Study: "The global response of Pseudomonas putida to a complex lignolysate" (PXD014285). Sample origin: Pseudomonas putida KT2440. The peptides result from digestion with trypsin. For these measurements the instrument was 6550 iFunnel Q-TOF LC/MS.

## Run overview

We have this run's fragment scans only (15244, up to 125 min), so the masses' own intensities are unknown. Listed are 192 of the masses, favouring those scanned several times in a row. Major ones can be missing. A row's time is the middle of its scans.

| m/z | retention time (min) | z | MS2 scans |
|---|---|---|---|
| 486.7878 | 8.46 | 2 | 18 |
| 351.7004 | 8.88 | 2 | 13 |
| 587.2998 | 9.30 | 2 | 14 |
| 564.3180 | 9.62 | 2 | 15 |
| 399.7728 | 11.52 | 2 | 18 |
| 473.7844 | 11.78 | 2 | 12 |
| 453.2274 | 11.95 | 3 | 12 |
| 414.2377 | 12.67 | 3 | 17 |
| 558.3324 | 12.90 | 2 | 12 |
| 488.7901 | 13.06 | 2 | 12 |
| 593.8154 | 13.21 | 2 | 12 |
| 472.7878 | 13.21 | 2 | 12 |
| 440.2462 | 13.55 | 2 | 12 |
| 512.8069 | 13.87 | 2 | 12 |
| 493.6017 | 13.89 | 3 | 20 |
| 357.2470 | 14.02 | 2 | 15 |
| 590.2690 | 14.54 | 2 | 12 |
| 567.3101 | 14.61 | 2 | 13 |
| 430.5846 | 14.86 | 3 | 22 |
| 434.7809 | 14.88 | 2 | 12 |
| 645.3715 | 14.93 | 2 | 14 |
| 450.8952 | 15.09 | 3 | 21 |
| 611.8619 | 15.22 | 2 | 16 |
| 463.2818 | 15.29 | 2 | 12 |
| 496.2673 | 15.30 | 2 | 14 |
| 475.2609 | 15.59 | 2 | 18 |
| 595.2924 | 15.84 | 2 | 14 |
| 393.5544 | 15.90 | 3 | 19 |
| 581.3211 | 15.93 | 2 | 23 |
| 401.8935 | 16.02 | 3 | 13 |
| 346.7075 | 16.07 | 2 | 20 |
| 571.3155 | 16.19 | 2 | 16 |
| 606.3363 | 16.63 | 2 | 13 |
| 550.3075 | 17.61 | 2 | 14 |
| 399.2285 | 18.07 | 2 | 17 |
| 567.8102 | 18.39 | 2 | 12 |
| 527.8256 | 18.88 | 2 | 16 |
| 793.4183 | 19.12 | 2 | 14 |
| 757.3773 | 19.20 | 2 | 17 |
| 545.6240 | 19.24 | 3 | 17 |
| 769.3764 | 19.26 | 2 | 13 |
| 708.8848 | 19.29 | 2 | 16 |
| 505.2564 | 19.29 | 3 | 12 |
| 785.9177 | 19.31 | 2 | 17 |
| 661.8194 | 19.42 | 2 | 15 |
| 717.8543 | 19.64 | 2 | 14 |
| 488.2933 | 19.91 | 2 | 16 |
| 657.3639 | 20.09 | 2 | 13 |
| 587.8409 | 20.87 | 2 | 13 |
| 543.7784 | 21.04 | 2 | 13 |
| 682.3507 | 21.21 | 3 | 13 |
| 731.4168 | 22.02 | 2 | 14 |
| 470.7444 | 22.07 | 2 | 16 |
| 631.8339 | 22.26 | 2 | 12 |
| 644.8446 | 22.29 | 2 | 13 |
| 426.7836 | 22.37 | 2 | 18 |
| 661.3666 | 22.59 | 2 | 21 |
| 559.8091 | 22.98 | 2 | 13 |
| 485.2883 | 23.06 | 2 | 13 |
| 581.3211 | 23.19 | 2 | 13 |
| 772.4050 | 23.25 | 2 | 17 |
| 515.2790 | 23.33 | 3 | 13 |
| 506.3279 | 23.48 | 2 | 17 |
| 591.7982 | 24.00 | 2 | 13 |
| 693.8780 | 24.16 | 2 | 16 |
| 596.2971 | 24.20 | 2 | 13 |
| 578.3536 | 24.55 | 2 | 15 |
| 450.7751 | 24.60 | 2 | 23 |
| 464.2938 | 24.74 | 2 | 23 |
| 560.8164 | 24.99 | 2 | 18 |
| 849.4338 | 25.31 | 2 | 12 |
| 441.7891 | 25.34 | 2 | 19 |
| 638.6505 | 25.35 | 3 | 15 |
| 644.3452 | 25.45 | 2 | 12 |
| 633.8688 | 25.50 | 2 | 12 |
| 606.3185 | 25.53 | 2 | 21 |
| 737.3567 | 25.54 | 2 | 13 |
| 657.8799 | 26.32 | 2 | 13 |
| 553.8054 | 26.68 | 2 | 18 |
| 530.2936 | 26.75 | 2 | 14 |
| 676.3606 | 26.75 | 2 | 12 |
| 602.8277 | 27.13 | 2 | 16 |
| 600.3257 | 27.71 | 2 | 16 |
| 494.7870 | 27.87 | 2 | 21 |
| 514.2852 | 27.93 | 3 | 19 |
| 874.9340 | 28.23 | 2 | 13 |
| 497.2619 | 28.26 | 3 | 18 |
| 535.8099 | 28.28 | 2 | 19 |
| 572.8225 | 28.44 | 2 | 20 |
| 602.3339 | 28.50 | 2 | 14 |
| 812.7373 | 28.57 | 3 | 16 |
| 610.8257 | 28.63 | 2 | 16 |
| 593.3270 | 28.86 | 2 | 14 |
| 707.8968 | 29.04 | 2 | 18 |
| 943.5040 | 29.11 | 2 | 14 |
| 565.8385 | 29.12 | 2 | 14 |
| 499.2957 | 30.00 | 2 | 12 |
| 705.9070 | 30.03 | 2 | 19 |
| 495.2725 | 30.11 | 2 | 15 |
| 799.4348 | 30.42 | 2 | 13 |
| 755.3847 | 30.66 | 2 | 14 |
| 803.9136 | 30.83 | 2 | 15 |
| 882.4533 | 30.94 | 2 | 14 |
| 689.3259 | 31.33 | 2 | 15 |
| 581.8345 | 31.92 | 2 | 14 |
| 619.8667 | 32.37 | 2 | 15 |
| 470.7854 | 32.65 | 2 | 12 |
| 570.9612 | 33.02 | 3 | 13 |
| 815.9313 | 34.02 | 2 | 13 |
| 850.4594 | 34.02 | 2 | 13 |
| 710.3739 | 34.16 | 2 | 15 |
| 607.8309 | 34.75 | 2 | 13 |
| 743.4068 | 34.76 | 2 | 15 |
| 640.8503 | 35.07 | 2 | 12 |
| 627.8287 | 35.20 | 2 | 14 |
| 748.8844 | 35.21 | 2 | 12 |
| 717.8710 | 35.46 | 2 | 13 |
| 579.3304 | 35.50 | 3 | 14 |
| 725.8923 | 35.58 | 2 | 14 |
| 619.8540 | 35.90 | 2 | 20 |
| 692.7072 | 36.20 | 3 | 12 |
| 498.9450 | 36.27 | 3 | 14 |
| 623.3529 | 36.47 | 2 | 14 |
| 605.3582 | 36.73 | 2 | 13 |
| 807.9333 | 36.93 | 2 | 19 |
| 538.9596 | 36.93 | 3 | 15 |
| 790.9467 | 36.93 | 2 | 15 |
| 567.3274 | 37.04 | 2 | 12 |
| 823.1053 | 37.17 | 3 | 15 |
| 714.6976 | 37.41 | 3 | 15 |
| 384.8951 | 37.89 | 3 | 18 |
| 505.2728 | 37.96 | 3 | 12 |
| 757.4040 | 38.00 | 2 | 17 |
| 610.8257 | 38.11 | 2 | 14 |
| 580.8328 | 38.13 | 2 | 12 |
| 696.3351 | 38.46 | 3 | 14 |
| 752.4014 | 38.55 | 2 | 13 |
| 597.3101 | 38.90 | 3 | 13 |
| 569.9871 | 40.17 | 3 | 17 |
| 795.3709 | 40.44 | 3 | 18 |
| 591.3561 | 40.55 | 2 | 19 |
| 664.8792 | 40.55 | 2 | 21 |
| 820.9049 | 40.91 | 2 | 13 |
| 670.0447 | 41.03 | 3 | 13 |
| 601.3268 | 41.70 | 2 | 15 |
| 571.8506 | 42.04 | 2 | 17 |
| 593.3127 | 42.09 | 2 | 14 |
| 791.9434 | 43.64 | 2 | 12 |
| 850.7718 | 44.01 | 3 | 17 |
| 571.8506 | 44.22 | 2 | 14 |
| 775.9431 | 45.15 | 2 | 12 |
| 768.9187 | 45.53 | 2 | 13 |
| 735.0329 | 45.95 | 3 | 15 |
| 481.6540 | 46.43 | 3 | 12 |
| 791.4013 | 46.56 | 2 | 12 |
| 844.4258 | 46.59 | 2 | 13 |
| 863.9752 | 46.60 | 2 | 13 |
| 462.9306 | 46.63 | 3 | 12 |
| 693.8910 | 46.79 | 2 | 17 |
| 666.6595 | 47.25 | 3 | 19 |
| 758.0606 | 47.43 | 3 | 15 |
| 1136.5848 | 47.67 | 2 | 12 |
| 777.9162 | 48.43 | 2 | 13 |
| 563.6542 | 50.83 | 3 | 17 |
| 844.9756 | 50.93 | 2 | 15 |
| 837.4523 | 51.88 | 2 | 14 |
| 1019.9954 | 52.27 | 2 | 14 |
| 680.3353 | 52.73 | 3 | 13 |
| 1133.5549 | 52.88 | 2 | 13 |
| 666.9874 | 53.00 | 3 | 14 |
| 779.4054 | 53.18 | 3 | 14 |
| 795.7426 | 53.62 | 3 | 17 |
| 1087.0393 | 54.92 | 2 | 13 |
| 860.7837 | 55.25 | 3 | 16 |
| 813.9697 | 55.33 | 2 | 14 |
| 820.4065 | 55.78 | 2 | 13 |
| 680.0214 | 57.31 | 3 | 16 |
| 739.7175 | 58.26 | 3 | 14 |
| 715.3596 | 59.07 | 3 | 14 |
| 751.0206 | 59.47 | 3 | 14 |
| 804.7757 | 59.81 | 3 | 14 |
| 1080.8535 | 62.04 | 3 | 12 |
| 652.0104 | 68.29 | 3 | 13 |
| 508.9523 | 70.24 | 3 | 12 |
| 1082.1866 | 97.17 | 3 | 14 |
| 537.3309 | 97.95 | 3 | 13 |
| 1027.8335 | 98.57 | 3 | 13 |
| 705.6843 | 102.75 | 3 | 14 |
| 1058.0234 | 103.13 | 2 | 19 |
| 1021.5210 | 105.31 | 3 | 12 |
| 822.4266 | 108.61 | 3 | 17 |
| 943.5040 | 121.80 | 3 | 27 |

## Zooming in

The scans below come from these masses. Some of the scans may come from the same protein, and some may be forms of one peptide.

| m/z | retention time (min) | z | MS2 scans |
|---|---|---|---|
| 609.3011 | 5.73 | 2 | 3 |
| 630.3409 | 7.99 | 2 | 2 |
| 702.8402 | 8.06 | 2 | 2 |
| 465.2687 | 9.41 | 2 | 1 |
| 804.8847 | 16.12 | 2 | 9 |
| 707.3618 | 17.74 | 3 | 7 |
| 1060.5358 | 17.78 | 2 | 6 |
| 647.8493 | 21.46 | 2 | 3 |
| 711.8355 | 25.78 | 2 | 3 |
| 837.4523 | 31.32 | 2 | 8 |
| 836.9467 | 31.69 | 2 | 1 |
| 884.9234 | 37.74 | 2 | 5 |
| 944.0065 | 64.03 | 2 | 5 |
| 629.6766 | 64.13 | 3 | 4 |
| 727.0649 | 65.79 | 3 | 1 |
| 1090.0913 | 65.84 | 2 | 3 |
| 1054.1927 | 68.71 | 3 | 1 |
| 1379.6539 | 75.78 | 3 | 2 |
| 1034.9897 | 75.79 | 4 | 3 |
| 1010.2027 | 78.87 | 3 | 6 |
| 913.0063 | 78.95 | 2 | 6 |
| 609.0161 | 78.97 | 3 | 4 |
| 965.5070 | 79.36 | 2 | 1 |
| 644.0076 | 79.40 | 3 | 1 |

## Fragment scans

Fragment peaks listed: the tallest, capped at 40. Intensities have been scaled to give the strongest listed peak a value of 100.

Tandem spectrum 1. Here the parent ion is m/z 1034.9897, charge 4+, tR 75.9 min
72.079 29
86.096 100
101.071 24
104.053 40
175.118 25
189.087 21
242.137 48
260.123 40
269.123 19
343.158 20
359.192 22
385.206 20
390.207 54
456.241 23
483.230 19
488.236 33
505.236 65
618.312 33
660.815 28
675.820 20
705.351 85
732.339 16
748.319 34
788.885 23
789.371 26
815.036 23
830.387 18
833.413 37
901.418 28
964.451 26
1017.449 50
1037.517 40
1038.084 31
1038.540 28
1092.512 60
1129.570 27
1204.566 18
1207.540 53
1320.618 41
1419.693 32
Fragment ions:
mz,ion
175.12,y1 +R
390.21,y3 +SQ
505.24,y4 +D
618.31,y5 +L
705.35,y6 +S
833.41,y7 +Q
964.45,y8 +M
1092.51,y10 +GA
1207.54,y11 +D
1320.62,y12 +L
660.82,y12^2
1419.69,y13 +V
189.09,b2 +TS
260.12,b3 +A
359.19,b4 +V
488.24,b5 +E
748.32,b7 +ME
1017.45,b10-H2O
385.21,VLDG internal
72.08,immonium V
86.10,immonium L/I
101.07,immonium Q
104.05,immonium M
Interpretation: TSAVEMESTVSNLNITDAQSAQQAIQVLDGAMQSLDSQR
Confidence in the match: 90%
Source protein: Flagellin (fliC, Q88ES5)

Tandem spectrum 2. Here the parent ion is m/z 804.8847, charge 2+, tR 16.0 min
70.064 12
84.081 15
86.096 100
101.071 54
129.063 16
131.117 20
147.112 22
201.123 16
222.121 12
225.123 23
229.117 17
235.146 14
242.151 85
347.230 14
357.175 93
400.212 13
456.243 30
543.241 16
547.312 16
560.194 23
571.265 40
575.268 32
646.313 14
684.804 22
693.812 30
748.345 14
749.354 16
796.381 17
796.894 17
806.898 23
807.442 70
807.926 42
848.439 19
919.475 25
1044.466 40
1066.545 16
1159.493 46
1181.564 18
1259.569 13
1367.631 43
Fragment ions:
mz,ion
147.11,y1 +K
347.23,y3 +LS
547.31,y5 +AE
848.44,y8 +AET
919.48,y9 +A
1066.55,y10 +F
1181.56,y11 +D
1367.63,y13 +DA
748.35,y14^2 +Q
242.15,b2 +IQ
357.18,b3 +D
543.24,b5 +AD
225.12,b2-NH3
1044.47,b10-H2O
796.38,p-NH3^2
201.12,LS internal
84.08,immonium K-NH3
86.10,immonium L/I
101.07,immonium Q
Interpretation: IQDADFAAETAELSK
Confidence in the match: 99%
Source protein: Flagellin (fliC, Q88ES5)

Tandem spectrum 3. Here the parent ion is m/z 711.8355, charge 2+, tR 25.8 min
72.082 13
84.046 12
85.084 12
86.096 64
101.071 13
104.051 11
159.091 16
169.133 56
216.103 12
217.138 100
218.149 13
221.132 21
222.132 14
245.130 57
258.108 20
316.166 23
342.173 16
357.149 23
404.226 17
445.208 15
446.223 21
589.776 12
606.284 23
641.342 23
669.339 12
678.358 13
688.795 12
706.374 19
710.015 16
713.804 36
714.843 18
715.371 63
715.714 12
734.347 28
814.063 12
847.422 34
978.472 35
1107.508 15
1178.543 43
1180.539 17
Fragment ions:
mz,ion
218.15,y2 +AK
404.23,y3 +W
606.28,y5 +SD
734.35,y6 +Q
847.42,y7 +L
978.47,y8 +M
1107.51,y9 +E
1178.54,y10 +A
589.78,y10^2
245.13,b2 +LM
316.17,b3 +A
445.21,b4 +E
217.14,a2
86.10,immonium L/I
101.07,immonium Q
104.05,immonium M
159.09,immonium W
Interpretation: LMAEMLQSDWAK
Confidence in the match: 50%
Alternatives: LMAEMIQSDWAK (50%)
Leucine and isoleucine cannot be told apart here.
Source protein: Dipeptide ABC transporter-periplasmic binding protein (dppA-III, Q88PG5)

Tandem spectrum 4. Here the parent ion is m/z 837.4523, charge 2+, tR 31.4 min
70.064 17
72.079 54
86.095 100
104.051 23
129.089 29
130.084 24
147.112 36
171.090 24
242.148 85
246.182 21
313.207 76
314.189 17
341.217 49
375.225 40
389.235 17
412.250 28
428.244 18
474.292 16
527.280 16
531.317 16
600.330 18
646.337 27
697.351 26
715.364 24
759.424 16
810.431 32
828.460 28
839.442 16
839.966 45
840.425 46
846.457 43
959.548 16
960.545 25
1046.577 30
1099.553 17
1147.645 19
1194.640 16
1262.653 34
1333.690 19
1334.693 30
Fragment ions:
mz,ion
147.11,y1 +K
246.18,y2 +V
375.23,y3 +E
474.29,y4 +V
531.32,y5 +G
646.34,y6 +N(deam)
759.42,y7 +L
846.46,y8 +S
959.55,y9 +I
1046.58,y10 +S
1262.65,y12 +DT
1333.69,y13 +A
242.15,b3 +AGL
341.22,b4 +V
412.25,b5 +A
527.28,b6 +D
715.36,b8 +TS
828.46,b9 +I
130.08,y1-NH3
697.35,b8-H2O
810.43,b9-H2O
72.08,immonium V
86.10,immonium L/I
1334.69,y13 iso1
Interpretation: AGLVADTSISLN(deam)GVEVK
Confidence in the match: 90%
Source protein: Flagellin (fliC, Q88ES5)

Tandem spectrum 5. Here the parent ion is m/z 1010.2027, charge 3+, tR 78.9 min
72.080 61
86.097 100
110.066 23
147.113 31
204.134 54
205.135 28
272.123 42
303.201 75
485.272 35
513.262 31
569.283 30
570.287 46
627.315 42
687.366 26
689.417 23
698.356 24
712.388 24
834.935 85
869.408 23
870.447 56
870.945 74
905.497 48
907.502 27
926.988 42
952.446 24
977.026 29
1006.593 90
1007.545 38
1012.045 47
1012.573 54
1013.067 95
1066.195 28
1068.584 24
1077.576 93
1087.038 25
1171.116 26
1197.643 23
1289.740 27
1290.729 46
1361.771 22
Fragment ions:
mz,ion
147.11,y1 +K
204.13,y2 +G
303.20,y3 +V
689.42,y7
905.50,y9 +DT
1077.58,y11 +AT
1289.74,y13 +LV
272.12,b3 +DGV
513.26,b6 +LGA
570.29,b7 +G
627.32,b8 +G
698.36,b9 +A
869.41,b11 +GN
485.27,a6
72.08,immonium V
86.10,immonium L/I
Interpretation: DGVLGAGGAGNLTLGSTNIALVATDTLSSVVGK
Confidence in the match: 90%
Source protein: Flagellin (fliC, Q88ES5)

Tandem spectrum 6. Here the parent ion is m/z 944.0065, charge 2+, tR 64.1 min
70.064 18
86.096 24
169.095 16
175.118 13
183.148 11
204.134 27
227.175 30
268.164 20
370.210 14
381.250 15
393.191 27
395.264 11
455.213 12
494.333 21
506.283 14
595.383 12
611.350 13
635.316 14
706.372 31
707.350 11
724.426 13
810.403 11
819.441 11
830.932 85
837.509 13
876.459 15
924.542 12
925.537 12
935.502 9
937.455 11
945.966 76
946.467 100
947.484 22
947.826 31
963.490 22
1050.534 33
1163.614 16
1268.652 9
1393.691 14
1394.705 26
Fragment ions:
mz,ion
175.12,y1 +R
393.19,y3 +SM
506.28,y4 +L
635.32,y5 +E
819.44,y7 +LA
876.46,y8 +G
963.49,y9 +S
1050.53,y10 +S
1163.61,y11 +L
1393.69,y13 +TE
830.93,y16^2 +PAV
227.18,b2 +LL
395.26,b4 +PA
494.33,b5 +V
595.38,b6 +T
724.43,b7 +E
837.51,b8 +L
924.54,b9 +S
946.47,y9-NH3
935.50,p-NH3^2
169.10,PA internal
268.16,PAV internal
381.25,LPAV internal
70.06,immonium P
86.10,immonium L/I
Interpretation: LLPAVTELSSGLAELSMR
Confidence in the match: 99%
Source protein: Fumarate hydratase class II (fumC, Q88M20)

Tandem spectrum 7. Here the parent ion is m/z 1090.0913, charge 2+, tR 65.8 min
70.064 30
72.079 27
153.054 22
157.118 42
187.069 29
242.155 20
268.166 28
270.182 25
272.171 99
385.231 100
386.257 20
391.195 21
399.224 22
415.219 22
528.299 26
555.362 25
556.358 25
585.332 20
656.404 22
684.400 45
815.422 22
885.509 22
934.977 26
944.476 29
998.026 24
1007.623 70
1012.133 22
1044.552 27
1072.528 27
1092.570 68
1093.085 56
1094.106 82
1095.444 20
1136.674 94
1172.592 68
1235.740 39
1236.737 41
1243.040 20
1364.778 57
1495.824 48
Fragment ions:
mz,ion
272.17,y2 +PR
555.36,y5 +AVI
1007.62,y9
1136.67,y10 +E
1235.74,y11 +V
1364.78,y12 +E
1495.82,y13 +M
415.22,b4
528.30,b5 +L
585.33,b6 +G
684.40,b7 +V
815.42,b8 +M
944.48,b9 +E
1172.59,b11 +VE
268.17,b3-H2O
270.18,LGV internal
399.22,ELGV internal
70.06,immonium P
72.08,immonium V
1236.74,y11 iso1
Interpretation: IATELGVMEVEPLEIAVIPR
Confidence in the match: 99%
Source protein: Homogentisate 1,2-dioxygenase (hmgA, Q88E47)

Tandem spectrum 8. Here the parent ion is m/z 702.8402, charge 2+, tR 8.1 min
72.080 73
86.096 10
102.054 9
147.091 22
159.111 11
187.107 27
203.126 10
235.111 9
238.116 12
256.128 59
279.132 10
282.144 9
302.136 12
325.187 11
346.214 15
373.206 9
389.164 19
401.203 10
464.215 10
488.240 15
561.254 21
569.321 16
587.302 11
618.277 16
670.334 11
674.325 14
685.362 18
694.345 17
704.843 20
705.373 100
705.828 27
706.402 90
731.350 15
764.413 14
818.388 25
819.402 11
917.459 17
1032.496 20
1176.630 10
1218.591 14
Fragment ions:
mz,ion
561.25,y5
618.28,y6 +G
731.35,y7 +L
818.39,y8 +S
917.46,y9 +V
1032.50,y10 +D
1218.59,y12 +SV
187.11,b2 +VS
373.21,b4 +SV
488.24,b5 +D
587.30,b6 +V
674.33,b7 +S
256.13,b3-H2O
159.11,a2
694.35,p-NH3^2
302.14,SVD internal
389.16,SSVD internal
401.20,SVDV internal
72.08,immonium V
86.10,immonium L/I
Interpretation: VSSVDVSLGPDSDK
Confidence in the match: 99%
Source protein: RNA polymerase sigma factor RpoS (rpoS, Q88ME8)

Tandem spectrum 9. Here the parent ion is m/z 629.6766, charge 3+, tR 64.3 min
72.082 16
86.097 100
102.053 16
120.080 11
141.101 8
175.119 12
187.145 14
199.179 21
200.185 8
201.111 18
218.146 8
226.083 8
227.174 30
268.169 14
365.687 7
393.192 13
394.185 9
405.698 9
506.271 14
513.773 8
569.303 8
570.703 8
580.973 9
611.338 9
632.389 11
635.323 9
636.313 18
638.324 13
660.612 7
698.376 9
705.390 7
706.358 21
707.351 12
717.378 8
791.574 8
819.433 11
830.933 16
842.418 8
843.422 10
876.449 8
Same neutral mass as scan 6, at another charge and at about the same time. The peaks in common include that scan's b2, y1, y3, y4, y5, y7, y8 and y16^2.
Fragment ions:
mz,ion
175.12,y1 +R
393.19,y3 +SM
506.27,y4 +L
635.32,y5 +E
706.36,y6 +A
819.43,y7 +L
876.45,y8 +G
830.93,y16^2
227.17,b2 +LL
638.32,y12-NH3^2
199.18,a2
611.34,PAVTEL internal
72.08,immonium V
86.10,immonium L/I
200.19,a2 iso1
Interpretation: LLPAVTELSSGLAELSMR
Confidence in the match: 90%
Source protein: Fumarate hydratase class II (fumC, Q88M20)

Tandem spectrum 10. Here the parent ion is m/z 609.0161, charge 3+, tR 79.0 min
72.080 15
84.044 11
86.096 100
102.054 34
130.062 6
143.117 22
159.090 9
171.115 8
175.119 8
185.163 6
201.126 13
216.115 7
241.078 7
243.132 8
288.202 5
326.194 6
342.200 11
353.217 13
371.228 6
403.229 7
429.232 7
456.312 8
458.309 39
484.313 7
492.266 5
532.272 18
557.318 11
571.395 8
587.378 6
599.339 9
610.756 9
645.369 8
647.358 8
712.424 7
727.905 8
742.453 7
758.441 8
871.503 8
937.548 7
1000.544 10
Fragment ions:
mz,ion
175.12,y1 +R
288.20,y2 +I
458.31,y4 +GL
571.40,y5 +L
742.45,y7 +GN
871.50,y8 +E
1000.54,y9 +E
557.32,y10^2 +I
727.91,y13^2 +LDL
171.12,b2 +GL
371.23,b4 +SL
484.31,b5 +L
599.34,b6 +D
712.42,b7 +L
492.27,y9-NH3^2
353.22,b4-H2O
143.12,a2
201.13,LS internal
243.13,IE internal
342.20,LLD internal
429.23,SLLD internal
84.04,immonium E-H2O
86.10,immonium L/I
102.05,immonium E
Interpretation: GLSLLDLIEEGNLGLIR
Confidence in the match: 99%
Source protein: RNA polymerase sigma factor RpoS (rpoS, Q88ME8)

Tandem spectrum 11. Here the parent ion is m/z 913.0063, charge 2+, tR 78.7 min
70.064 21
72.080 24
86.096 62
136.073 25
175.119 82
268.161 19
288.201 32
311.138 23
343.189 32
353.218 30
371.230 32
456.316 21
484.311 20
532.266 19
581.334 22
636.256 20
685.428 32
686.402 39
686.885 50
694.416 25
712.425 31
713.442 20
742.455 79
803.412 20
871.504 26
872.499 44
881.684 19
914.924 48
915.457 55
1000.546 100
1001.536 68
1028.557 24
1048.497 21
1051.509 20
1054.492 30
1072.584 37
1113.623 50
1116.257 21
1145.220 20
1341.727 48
The same neutral mass as scan 10, in a different charge state and at about the same time. Shared peaks include scan 10's b4, b5, b7, y1, y2, y7, y8 and y9.
Fragment ions:
mz,ion
175.12,y1 +R
288.20,y2 +I
685.43,y6
742.46,y7 +G
871.50,y8 +E
1000.55,y9 +E
1113.62,y10 +I
1341.73,y12 +DL
371.23,b4
484.31,b5 +L
712.43,b7 +DL
353.22,b4-H2O
581.33,b6-H2O
694.42,b7-H2O
456.32,a5
86.10,immonium L/I
Interpretation: GLSLLDLIEEGNLGLIR
Confidence in the match: 90%
Source protein: RNA polymerase sigma factor RpoS (rpoS, Q88ME8)

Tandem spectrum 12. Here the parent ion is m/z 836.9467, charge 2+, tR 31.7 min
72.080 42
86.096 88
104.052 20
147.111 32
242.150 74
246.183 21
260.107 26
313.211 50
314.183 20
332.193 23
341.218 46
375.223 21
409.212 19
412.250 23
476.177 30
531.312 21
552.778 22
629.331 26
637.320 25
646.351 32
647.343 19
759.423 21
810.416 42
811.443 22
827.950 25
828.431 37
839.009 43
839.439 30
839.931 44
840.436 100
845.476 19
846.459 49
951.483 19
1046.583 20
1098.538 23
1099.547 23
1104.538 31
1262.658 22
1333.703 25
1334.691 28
Relative to scan 4, this peptide measures about 1.01 Da lighter. Shared peaks include scan 4's b3, b4, b5, y1, y2, y3 and y5.
Fragment ions:
mz,ion
147.11,y1 +K
246.18,y2 +V
375.22,y3 +E
531.31,y5 +GV
845.48,y8 +SLN
242.15,b3 +AGL
341.22,b4 +V
412.25,b5 +A
828.43,b9
827.95,p-H2O^2
72.08,immonium V
86.10,immonium L/I
Interpretation: AGLVADTSISLNGVEVK
Confidence in the match: 90%
Source protein: Flagellin (fliC, Q88ES5)

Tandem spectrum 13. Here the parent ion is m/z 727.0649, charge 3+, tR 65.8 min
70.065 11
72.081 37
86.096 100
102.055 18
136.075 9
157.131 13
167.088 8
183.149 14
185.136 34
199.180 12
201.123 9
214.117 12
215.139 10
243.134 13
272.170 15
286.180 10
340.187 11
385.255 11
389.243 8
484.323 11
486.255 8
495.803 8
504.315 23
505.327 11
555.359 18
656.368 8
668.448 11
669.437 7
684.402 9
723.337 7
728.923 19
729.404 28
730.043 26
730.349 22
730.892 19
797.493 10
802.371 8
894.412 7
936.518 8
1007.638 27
The same neutral mass as scan 7, in a different charge state and at about the same time. Shared peaks include that scan's b7, y2, y5 and y9.
Fragment ions:
mz,ion
272.17,y2 +PR
385.26,y3 +I
484.32,y4 +V
555.36,y5 +A
668.45,y6 +I
797.49,y7 +E
1007.64,y9 +PL
504.32,y9^2
286.18,b3 +IAT
684.40,b7
495.80,y9-NH3^2
157.13,a2
215.14,EL-CO internal
243.13,EL internal
340.19,EPL internal
70.07,immonium P
72.08,immonium V
86.10,immonium L/I
102.06,immonium E
Interpretation: IATELGVMEVEPLEIAVIPR
Confidence in the match: 90%
Source protein: Homogentisate 1,2-dioxygenase (hmgA, Q88E47)

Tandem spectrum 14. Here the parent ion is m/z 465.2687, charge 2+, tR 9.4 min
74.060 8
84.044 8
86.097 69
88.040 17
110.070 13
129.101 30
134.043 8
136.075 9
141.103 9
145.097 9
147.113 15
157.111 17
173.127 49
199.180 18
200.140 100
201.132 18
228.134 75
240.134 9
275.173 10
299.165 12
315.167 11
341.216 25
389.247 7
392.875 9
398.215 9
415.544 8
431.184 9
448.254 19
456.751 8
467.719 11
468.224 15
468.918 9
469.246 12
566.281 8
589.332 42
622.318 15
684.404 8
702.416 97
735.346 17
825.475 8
Fragment ions:
mz,ion
147.11,y1 +K
275.17,y2 +Q
589.33,y5 +SNL
702.42,y6 +L
228.13,b2 +NL
341.22,b3 +L
684.40,y6-H2O
200.14,a2
315.17,LSN internal
84.04,immonium Q-NH3
86.10,immonium L/I
Interpretation: NLLSNLQK
Confidence in the match: 98%
Source protein: Sec translocon accessory complex subunit YajC (yajC, Q88PL6)

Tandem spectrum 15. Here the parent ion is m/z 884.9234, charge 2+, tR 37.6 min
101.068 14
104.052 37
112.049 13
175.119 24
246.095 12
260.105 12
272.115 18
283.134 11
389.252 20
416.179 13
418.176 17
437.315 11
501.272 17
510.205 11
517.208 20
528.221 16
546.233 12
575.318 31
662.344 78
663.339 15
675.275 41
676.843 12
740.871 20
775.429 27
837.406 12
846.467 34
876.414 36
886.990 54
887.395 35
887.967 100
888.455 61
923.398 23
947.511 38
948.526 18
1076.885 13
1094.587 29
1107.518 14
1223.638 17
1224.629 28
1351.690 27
Fragment ions:
mz,ion
175.12,y1 +R
389.25,y3 +LT
575.32,y5 +GE
662.34,y6 +S
775.43,y7 +L
846.47,y8 +A
947.51,y9 +T
1094.59,y10 +F
1223.64,y11 +E
1351.69,y12 +Q
418.18,b4
546.23,b5 +Q
675.28,b6 +E
923.40,b8 +FT
1107.52,b10 +AL
501.27,y4-NH3
528.22,b5-H2O
876.41,p-NH3^2
260.11,MQ internal
517.21,MQQE internal
104.05,immonium M
Interpretation: ASMQQEFTALSGELTR
Confidence in the match: 99%
Source protein: Flagellin (fliC, Q88ES5)

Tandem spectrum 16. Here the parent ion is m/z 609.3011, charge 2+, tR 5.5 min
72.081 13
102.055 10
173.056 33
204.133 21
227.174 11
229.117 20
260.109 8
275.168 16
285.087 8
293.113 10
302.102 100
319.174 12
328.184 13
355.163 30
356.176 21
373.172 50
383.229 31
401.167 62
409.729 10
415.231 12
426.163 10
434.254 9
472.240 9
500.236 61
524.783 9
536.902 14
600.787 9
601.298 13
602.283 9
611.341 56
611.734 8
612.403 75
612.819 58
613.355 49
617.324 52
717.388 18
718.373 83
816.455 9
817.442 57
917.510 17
Fragment ions:
mz,ion
204.13,y2 +GK
275.17,y3 +A
617.32,y7
718.37,y8 +T
817.44,y9 +V
173.06,b2 +GD
302.10,b3 +E
401.17,b4 +V
500.24,b5 +V
373.17,a4
472.24,a5
600.79,p-NH3^2
229.12,EV internal
328.18,EVV internal
72.08,immonium V
102.06,immonium E
Interpretation: GDEVVTN(deam)GGIAGK
Confidence in the match: 90%
Source protein: Sec translocon accessory complex subunit YajC (yajC, Q88PL6)

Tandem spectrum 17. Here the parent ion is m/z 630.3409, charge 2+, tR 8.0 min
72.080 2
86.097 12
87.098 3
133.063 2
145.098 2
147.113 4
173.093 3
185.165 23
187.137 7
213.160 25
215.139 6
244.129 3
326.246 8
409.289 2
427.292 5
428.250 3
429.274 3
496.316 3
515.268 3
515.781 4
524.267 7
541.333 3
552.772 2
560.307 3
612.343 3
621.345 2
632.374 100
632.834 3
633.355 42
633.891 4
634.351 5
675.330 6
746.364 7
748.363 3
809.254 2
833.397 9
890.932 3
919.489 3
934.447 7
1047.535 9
Fragment ions:
mz,ion
147.11,y1 +K
560.31,y5
675.33,y6 +D
746.36,y7 +A
833.40,y8 +S
934.45,y9 +T
1047.54,y10 +L
524.27,y10^2
213.16,b2 +LV
326.25,b3 +L
427.29,b4 +T
515.27,y10-H2O^2
496.32,b5-H2O
185.17,a2
621.35,p-H2O^2
72.08,immonium V
86.10,immonium L/I
Interpretation: LVLTSADGQDIK
Confidence in the match: 99%
Source protein: Flagellin (fliC, Q88ES5) (or a close relative)

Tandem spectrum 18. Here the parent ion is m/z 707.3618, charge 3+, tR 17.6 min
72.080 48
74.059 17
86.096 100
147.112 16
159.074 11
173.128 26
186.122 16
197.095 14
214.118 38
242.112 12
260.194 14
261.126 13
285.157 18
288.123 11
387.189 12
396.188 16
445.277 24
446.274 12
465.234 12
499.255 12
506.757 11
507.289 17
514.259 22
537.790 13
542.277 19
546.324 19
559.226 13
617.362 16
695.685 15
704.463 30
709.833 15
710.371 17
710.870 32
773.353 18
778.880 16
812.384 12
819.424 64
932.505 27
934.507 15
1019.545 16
Fragment ions:
mz,ion
147.11,y1 +K
74.06,y1^2
260.19,y2 +L
445.28,y4 +GQ
546.32,y5 +T
617.36,y6 +A
819.42,y8 +DS
932.51,y9 +I
1019.55,y10 +S
214.12,b2 +VN
285.16,b3 +A
514.26,b5 +QT
197.10,b2-NH3
396.19,b4-NH3
812.38,b9-H2O
186.12,a2
387.19,ASID internal
72.08,immonium V
86.10,immonium L/I
Interpretation: VNAQTGTTGVTASIDSATGQLK
Confidence in the match: 99%
Source protein: Flagellin (fliC, Q88ES5)

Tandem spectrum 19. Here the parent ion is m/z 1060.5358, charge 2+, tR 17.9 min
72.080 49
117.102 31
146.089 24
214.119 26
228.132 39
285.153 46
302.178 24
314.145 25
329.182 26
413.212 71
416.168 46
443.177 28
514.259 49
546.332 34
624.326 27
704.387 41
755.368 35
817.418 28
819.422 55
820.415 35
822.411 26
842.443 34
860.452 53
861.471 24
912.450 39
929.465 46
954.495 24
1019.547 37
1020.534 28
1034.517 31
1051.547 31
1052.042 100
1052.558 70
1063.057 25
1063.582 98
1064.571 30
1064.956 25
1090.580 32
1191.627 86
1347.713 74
The same neutral mass as scan 18, in a different charge state and at about the same time. The peaks in common include that scan's b2, b3, b5, y5, y8 and y10.
Fragment ions:
mz,ion
546.33,y5
704.39,y7 +SA
819.42,y8 +D
1019.55,y10 +SI
1090.58,y11 +A
1191.63,y12 +T
1347.71,y14 +GV
214.12,b2 +VN
285.15,b3 +A
413.21,b4 +Q
514.26,b5 +T
929.47,b10
755.37,b8-H2O
912.45,b10-NH3
1051.55,p-H2O^2
1052.04,p-NH3^2
314.15,NAQ internal
329.18,GVTA internal
72.08,immonium V
Interpretation: VNAQTGTTGVTASIDSATGQLK
Confidence in the match: 99%
Source protein: Flagellin (fliC, Q88ES5)

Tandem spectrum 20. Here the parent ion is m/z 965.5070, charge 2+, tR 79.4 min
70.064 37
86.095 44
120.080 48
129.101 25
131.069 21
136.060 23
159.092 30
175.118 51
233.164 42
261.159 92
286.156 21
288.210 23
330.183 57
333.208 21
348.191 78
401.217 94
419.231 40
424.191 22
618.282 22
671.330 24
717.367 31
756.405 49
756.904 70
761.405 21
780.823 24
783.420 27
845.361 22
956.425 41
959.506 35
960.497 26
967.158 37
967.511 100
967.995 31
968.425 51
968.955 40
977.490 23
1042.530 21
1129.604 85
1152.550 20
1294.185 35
Fragment ions:
mz,ion
175.12,y1 +R
717.37,y6
959.51,y8 +LE
1129.60,y10 +GL
756.41,y13^2 +PWV
261.16,b2 +FL
348.19,b3 +S
419.23,b4 +A
330.18,b3-H2O
401.22,b4-H2O
783.42,b7-H2O
233.16,a2
286.16,WV internal
70.06,immonium P
86.10,immonium L/I
120.08,immonium F
159.09,immonium W
756.90,y13^2 iso1
Interpretation: FLSAPWVGLLEDGAWLR
Confidence in the match: 90%
Source protein: L-threonine aldolase (ltaE, Q88R13)

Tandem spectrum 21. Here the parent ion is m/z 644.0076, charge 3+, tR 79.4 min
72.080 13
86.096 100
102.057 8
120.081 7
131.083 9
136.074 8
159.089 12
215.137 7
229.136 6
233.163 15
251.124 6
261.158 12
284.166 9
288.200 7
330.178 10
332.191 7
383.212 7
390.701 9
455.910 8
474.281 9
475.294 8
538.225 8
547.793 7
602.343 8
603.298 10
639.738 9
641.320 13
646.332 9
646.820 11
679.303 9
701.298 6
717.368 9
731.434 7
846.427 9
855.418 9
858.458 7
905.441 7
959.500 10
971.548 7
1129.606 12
Same neutral mass as scan 20, at another charge and at about the same time. Recurring here: scan 20's b2, y6, y8 and y10.
Fragment ions:
mz,ion
288.20,y2 +LR
474.28,y3 +W
602.34,y5 +GA
717.37,y6 +D
846.43,y7 +E
959.50,y8 +L
1129.61,y10 +GL
261.16,b2 +FL
858.46,b8
971.55,b9 +L
330.18,b3-H2O
233.16,a2
383.21,PWV internal
72.08,immonium V
86.10,immonium L/I
120.08,immonium F
159.09,immonium W
Interpretation: FLSAPWVGLLEDGAWLR
Confidence in the match: 99%
Source protein: L-threonine aldolase (ltaE, Q88R13)

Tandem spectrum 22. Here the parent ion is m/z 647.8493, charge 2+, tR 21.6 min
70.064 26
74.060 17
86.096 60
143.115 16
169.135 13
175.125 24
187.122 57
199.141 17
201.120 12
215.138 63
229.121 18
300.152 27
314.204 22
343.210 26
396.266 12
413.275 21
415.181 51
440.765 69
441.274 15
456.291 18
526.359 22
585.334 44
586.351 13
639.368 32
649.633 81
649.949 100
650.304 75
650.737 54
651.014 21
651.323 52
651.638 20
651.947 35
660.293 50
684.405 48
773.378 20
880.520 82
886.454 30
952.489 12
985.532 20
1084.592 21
Fragment ions:
mz,ion
343.21,y3 +PAR
456.29,y4 +I
585.33,y5 +E
684.41,y6 +V
880.52,y8 +PV
440.77,y8^2
300.15,b3 +ADL
415.18,b4 +D
952.49,b9
70.06,immonium P
86.10,immonium L/I
Interpretation: ADLDPVVEIPAR
Confidence in the match: 99%
Source protein: UDP-3-O-acyl-N-acetylglucosamine deacetylase (lpxC, Q88N71)

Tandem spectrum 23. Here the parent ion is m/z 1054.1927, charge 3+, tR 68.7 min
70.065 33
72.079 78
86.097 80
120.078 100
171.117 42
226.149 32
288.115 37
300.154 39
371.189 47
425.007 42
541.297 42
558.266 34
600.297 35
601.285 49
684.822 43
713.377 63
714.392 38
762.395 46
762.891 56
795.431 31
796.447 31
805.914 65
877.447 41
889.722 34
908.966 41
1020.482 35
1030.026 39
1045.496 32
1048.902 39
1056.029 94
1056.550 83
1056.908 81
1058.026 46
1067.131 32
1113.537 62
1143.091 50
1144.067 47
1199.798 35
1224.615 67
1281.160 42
Fragment ions:
mz,ion
1113.54,y9
762.40,y13^2
805.91,y14^2 +S
1143.09,y20^2
1224.62,y21^2 +Y
1281.16,y22^2 +L
300.15,b3 +ALD
371.19,b4 +A
600.30,b6 +TQ
713.38,b7 +L
70.07,immonium P
72.08,immonium V
86.10,immonium L/I
120.08,immonium F
762.89,y13^2 iso1
Interpretation: ALDATQLYLN(deam)EIGFSPLLSPEEEVHFAR
Confidence in the match: 80%
Source protein: RNA polymerase sigma factor RpoS (rpoS, Q88ME8), if the peptide is right

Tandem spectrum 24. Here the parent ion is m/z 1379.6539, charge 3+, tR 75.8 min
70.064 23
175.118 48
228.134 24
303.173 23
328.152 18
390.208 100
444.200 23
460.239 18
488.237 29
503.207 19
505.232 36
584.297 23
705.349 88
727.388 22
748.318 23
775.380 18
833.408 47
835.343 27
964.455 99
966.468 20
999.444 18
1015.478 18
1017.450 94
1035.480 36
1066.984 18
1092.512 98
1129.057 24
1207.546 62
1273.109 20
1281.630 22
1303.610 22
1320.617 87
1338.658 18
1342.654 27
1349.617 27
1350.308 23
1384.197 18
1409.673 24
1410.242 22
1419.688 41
Same neutral mass as scan 1, at another charge and at about the same time. The peaks in common include that scan's y4, y6, y7, y8, y10, y11, y12 and y13.
Fragment ions:
mz,ion
175.12,y1 +R
303.17,y2 +Q
390.21,y3 +S
505.23,y4 +D
705.35,y6 +SL
833.41,y7 +Q
964.46,y8 +M
1092.51,y10 +GA
1207.55,y11 +D
1320.62,y12 +L
1419.69,y13 +V
488.24,b5
748.32,b7 +ME
835.34,b8 +S
1035.48,b10 +TV
1349.62,b13 +SNL
1303.61,y12-NH3
1129.06,y21-NH3^2
1017.45,b10-H2O
460.24,a5
228.13,NL internal
Interpretation: TSAVEMESTVSNLNITDAQSAQQAIQVLDGAMQSLDSQR
Confidence in the match: 90%
Source protein: Flagellin (fliC, Q88ES5)

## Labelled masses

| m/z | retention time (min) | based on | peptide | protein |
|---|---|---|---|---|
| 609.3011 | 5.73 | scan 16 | GDEVVTN(deam)GGIAGK | yajC |
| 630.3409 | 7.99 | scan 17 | LVLTSADGQDIK | fliC (or a close relative) |
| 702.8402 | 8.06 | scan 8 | VSSVDVSLGPDSDK | rpoS |
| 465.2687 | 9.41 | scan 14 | NLLSNLQK | yajC |
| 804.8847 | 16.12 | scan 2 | IQDADFAAETAELSK | fliC |
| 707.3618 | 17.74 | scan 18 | VNAQTGTTGVTASIDSATGQLK | fliC |
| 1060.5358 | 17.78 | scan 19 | VNAQTGTTGVTASIDSATGQLK | fliC |
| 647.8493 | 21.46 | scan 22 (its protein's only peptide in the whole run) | ADLDPVVEIPAR | lpxC (rests on one peptide) |
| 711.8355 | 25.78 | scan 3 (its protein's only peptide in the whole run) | LMAEMLQSDWAK (I or L uncertain) | dppA-III (rests on one peptide) |
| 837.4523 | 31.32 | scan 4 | AGLVADTSISLN(deam)GVEVK | fliC |
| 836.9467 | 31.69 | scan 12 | AGLVADTSISLNGVEVK | fliC |
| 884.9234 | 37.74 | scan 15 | ASMQQEFTALSGELTR | fliC |
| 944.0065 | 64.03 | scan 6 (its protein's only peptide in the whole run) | LLPAVTELSSGLAELSMR | fumC (rests on one peptide) |
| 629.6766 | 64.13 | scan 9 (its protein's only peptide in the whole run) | LLPAVTELSSGLAELSMR | fumC (rests on one peptide) |
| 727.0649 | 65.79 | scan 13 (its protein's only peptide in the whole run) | IATELGVMEVEPLEIAVIPR | hmgA (rests on one peptide) |
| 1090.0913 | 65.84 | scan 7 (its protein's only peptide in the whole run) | IATELGVMEVEPLEIAVIPR | hmgA (rests on one peptide) |
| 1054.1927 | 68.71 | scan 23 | ALDATQLYLN(deam)EIGFSPLLSPEEEVHFAR (uncertain) | rpoS, if the peptide is right |
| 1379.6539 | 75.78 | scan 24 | TSAVEMESTVSNLNITDAQSAQQAIQVLDGAMQSLDSQR | fliC |
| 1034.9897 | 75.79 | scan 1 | TSAVEMESTVSNLNITDAQSAQQAIQVLDGAMQSLDSQR | fliC |
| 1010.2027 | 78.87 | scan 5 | DGVLGAGGAGNLTLGSTNIALVATDTLSSVVGK | fliC |
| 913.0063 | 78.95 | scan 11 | GLSLLDLIEEGNLGLIR | rpoS |
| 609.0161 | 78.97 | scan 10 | GLSLLDLIEEGNLGLIR | rpoS |
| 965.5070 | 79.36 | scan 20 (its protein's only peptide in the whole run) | FLSAPWVGLLEDGAWLR | ltaE (rests on one peptide) |
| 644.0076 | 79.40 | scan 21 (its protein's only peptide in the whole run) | FLSAPWVGLLEDGAWLR | ltaE (rests on one peptide) |

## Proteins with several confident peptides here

- Scans 1, 2, 4, 5, 12, 15, 17, 18, 19 and 24: 7 peptides of Flagellin (fliC, Q88ES5). These scans cover residues 110-125, 317-371, 460-471, 496-512, 577-615 and 646-660 of its 687 residues. 1 of the peptides could also come from a close relative.
- Scans 8, 10 and 11: 2 peptides of RNA polymerase sigma factor RpoS (rpoS, Q88ME8). These scans cover residues 119-135 and 225-238 of its 335 residues. Scan 23 may belong here too.
- Scans 14 and 16: 2 peptides of Sec translocon accessory complex subunit YajC (yajC, Q88PL6). These scans cover residues 53-73 of its 111 residues.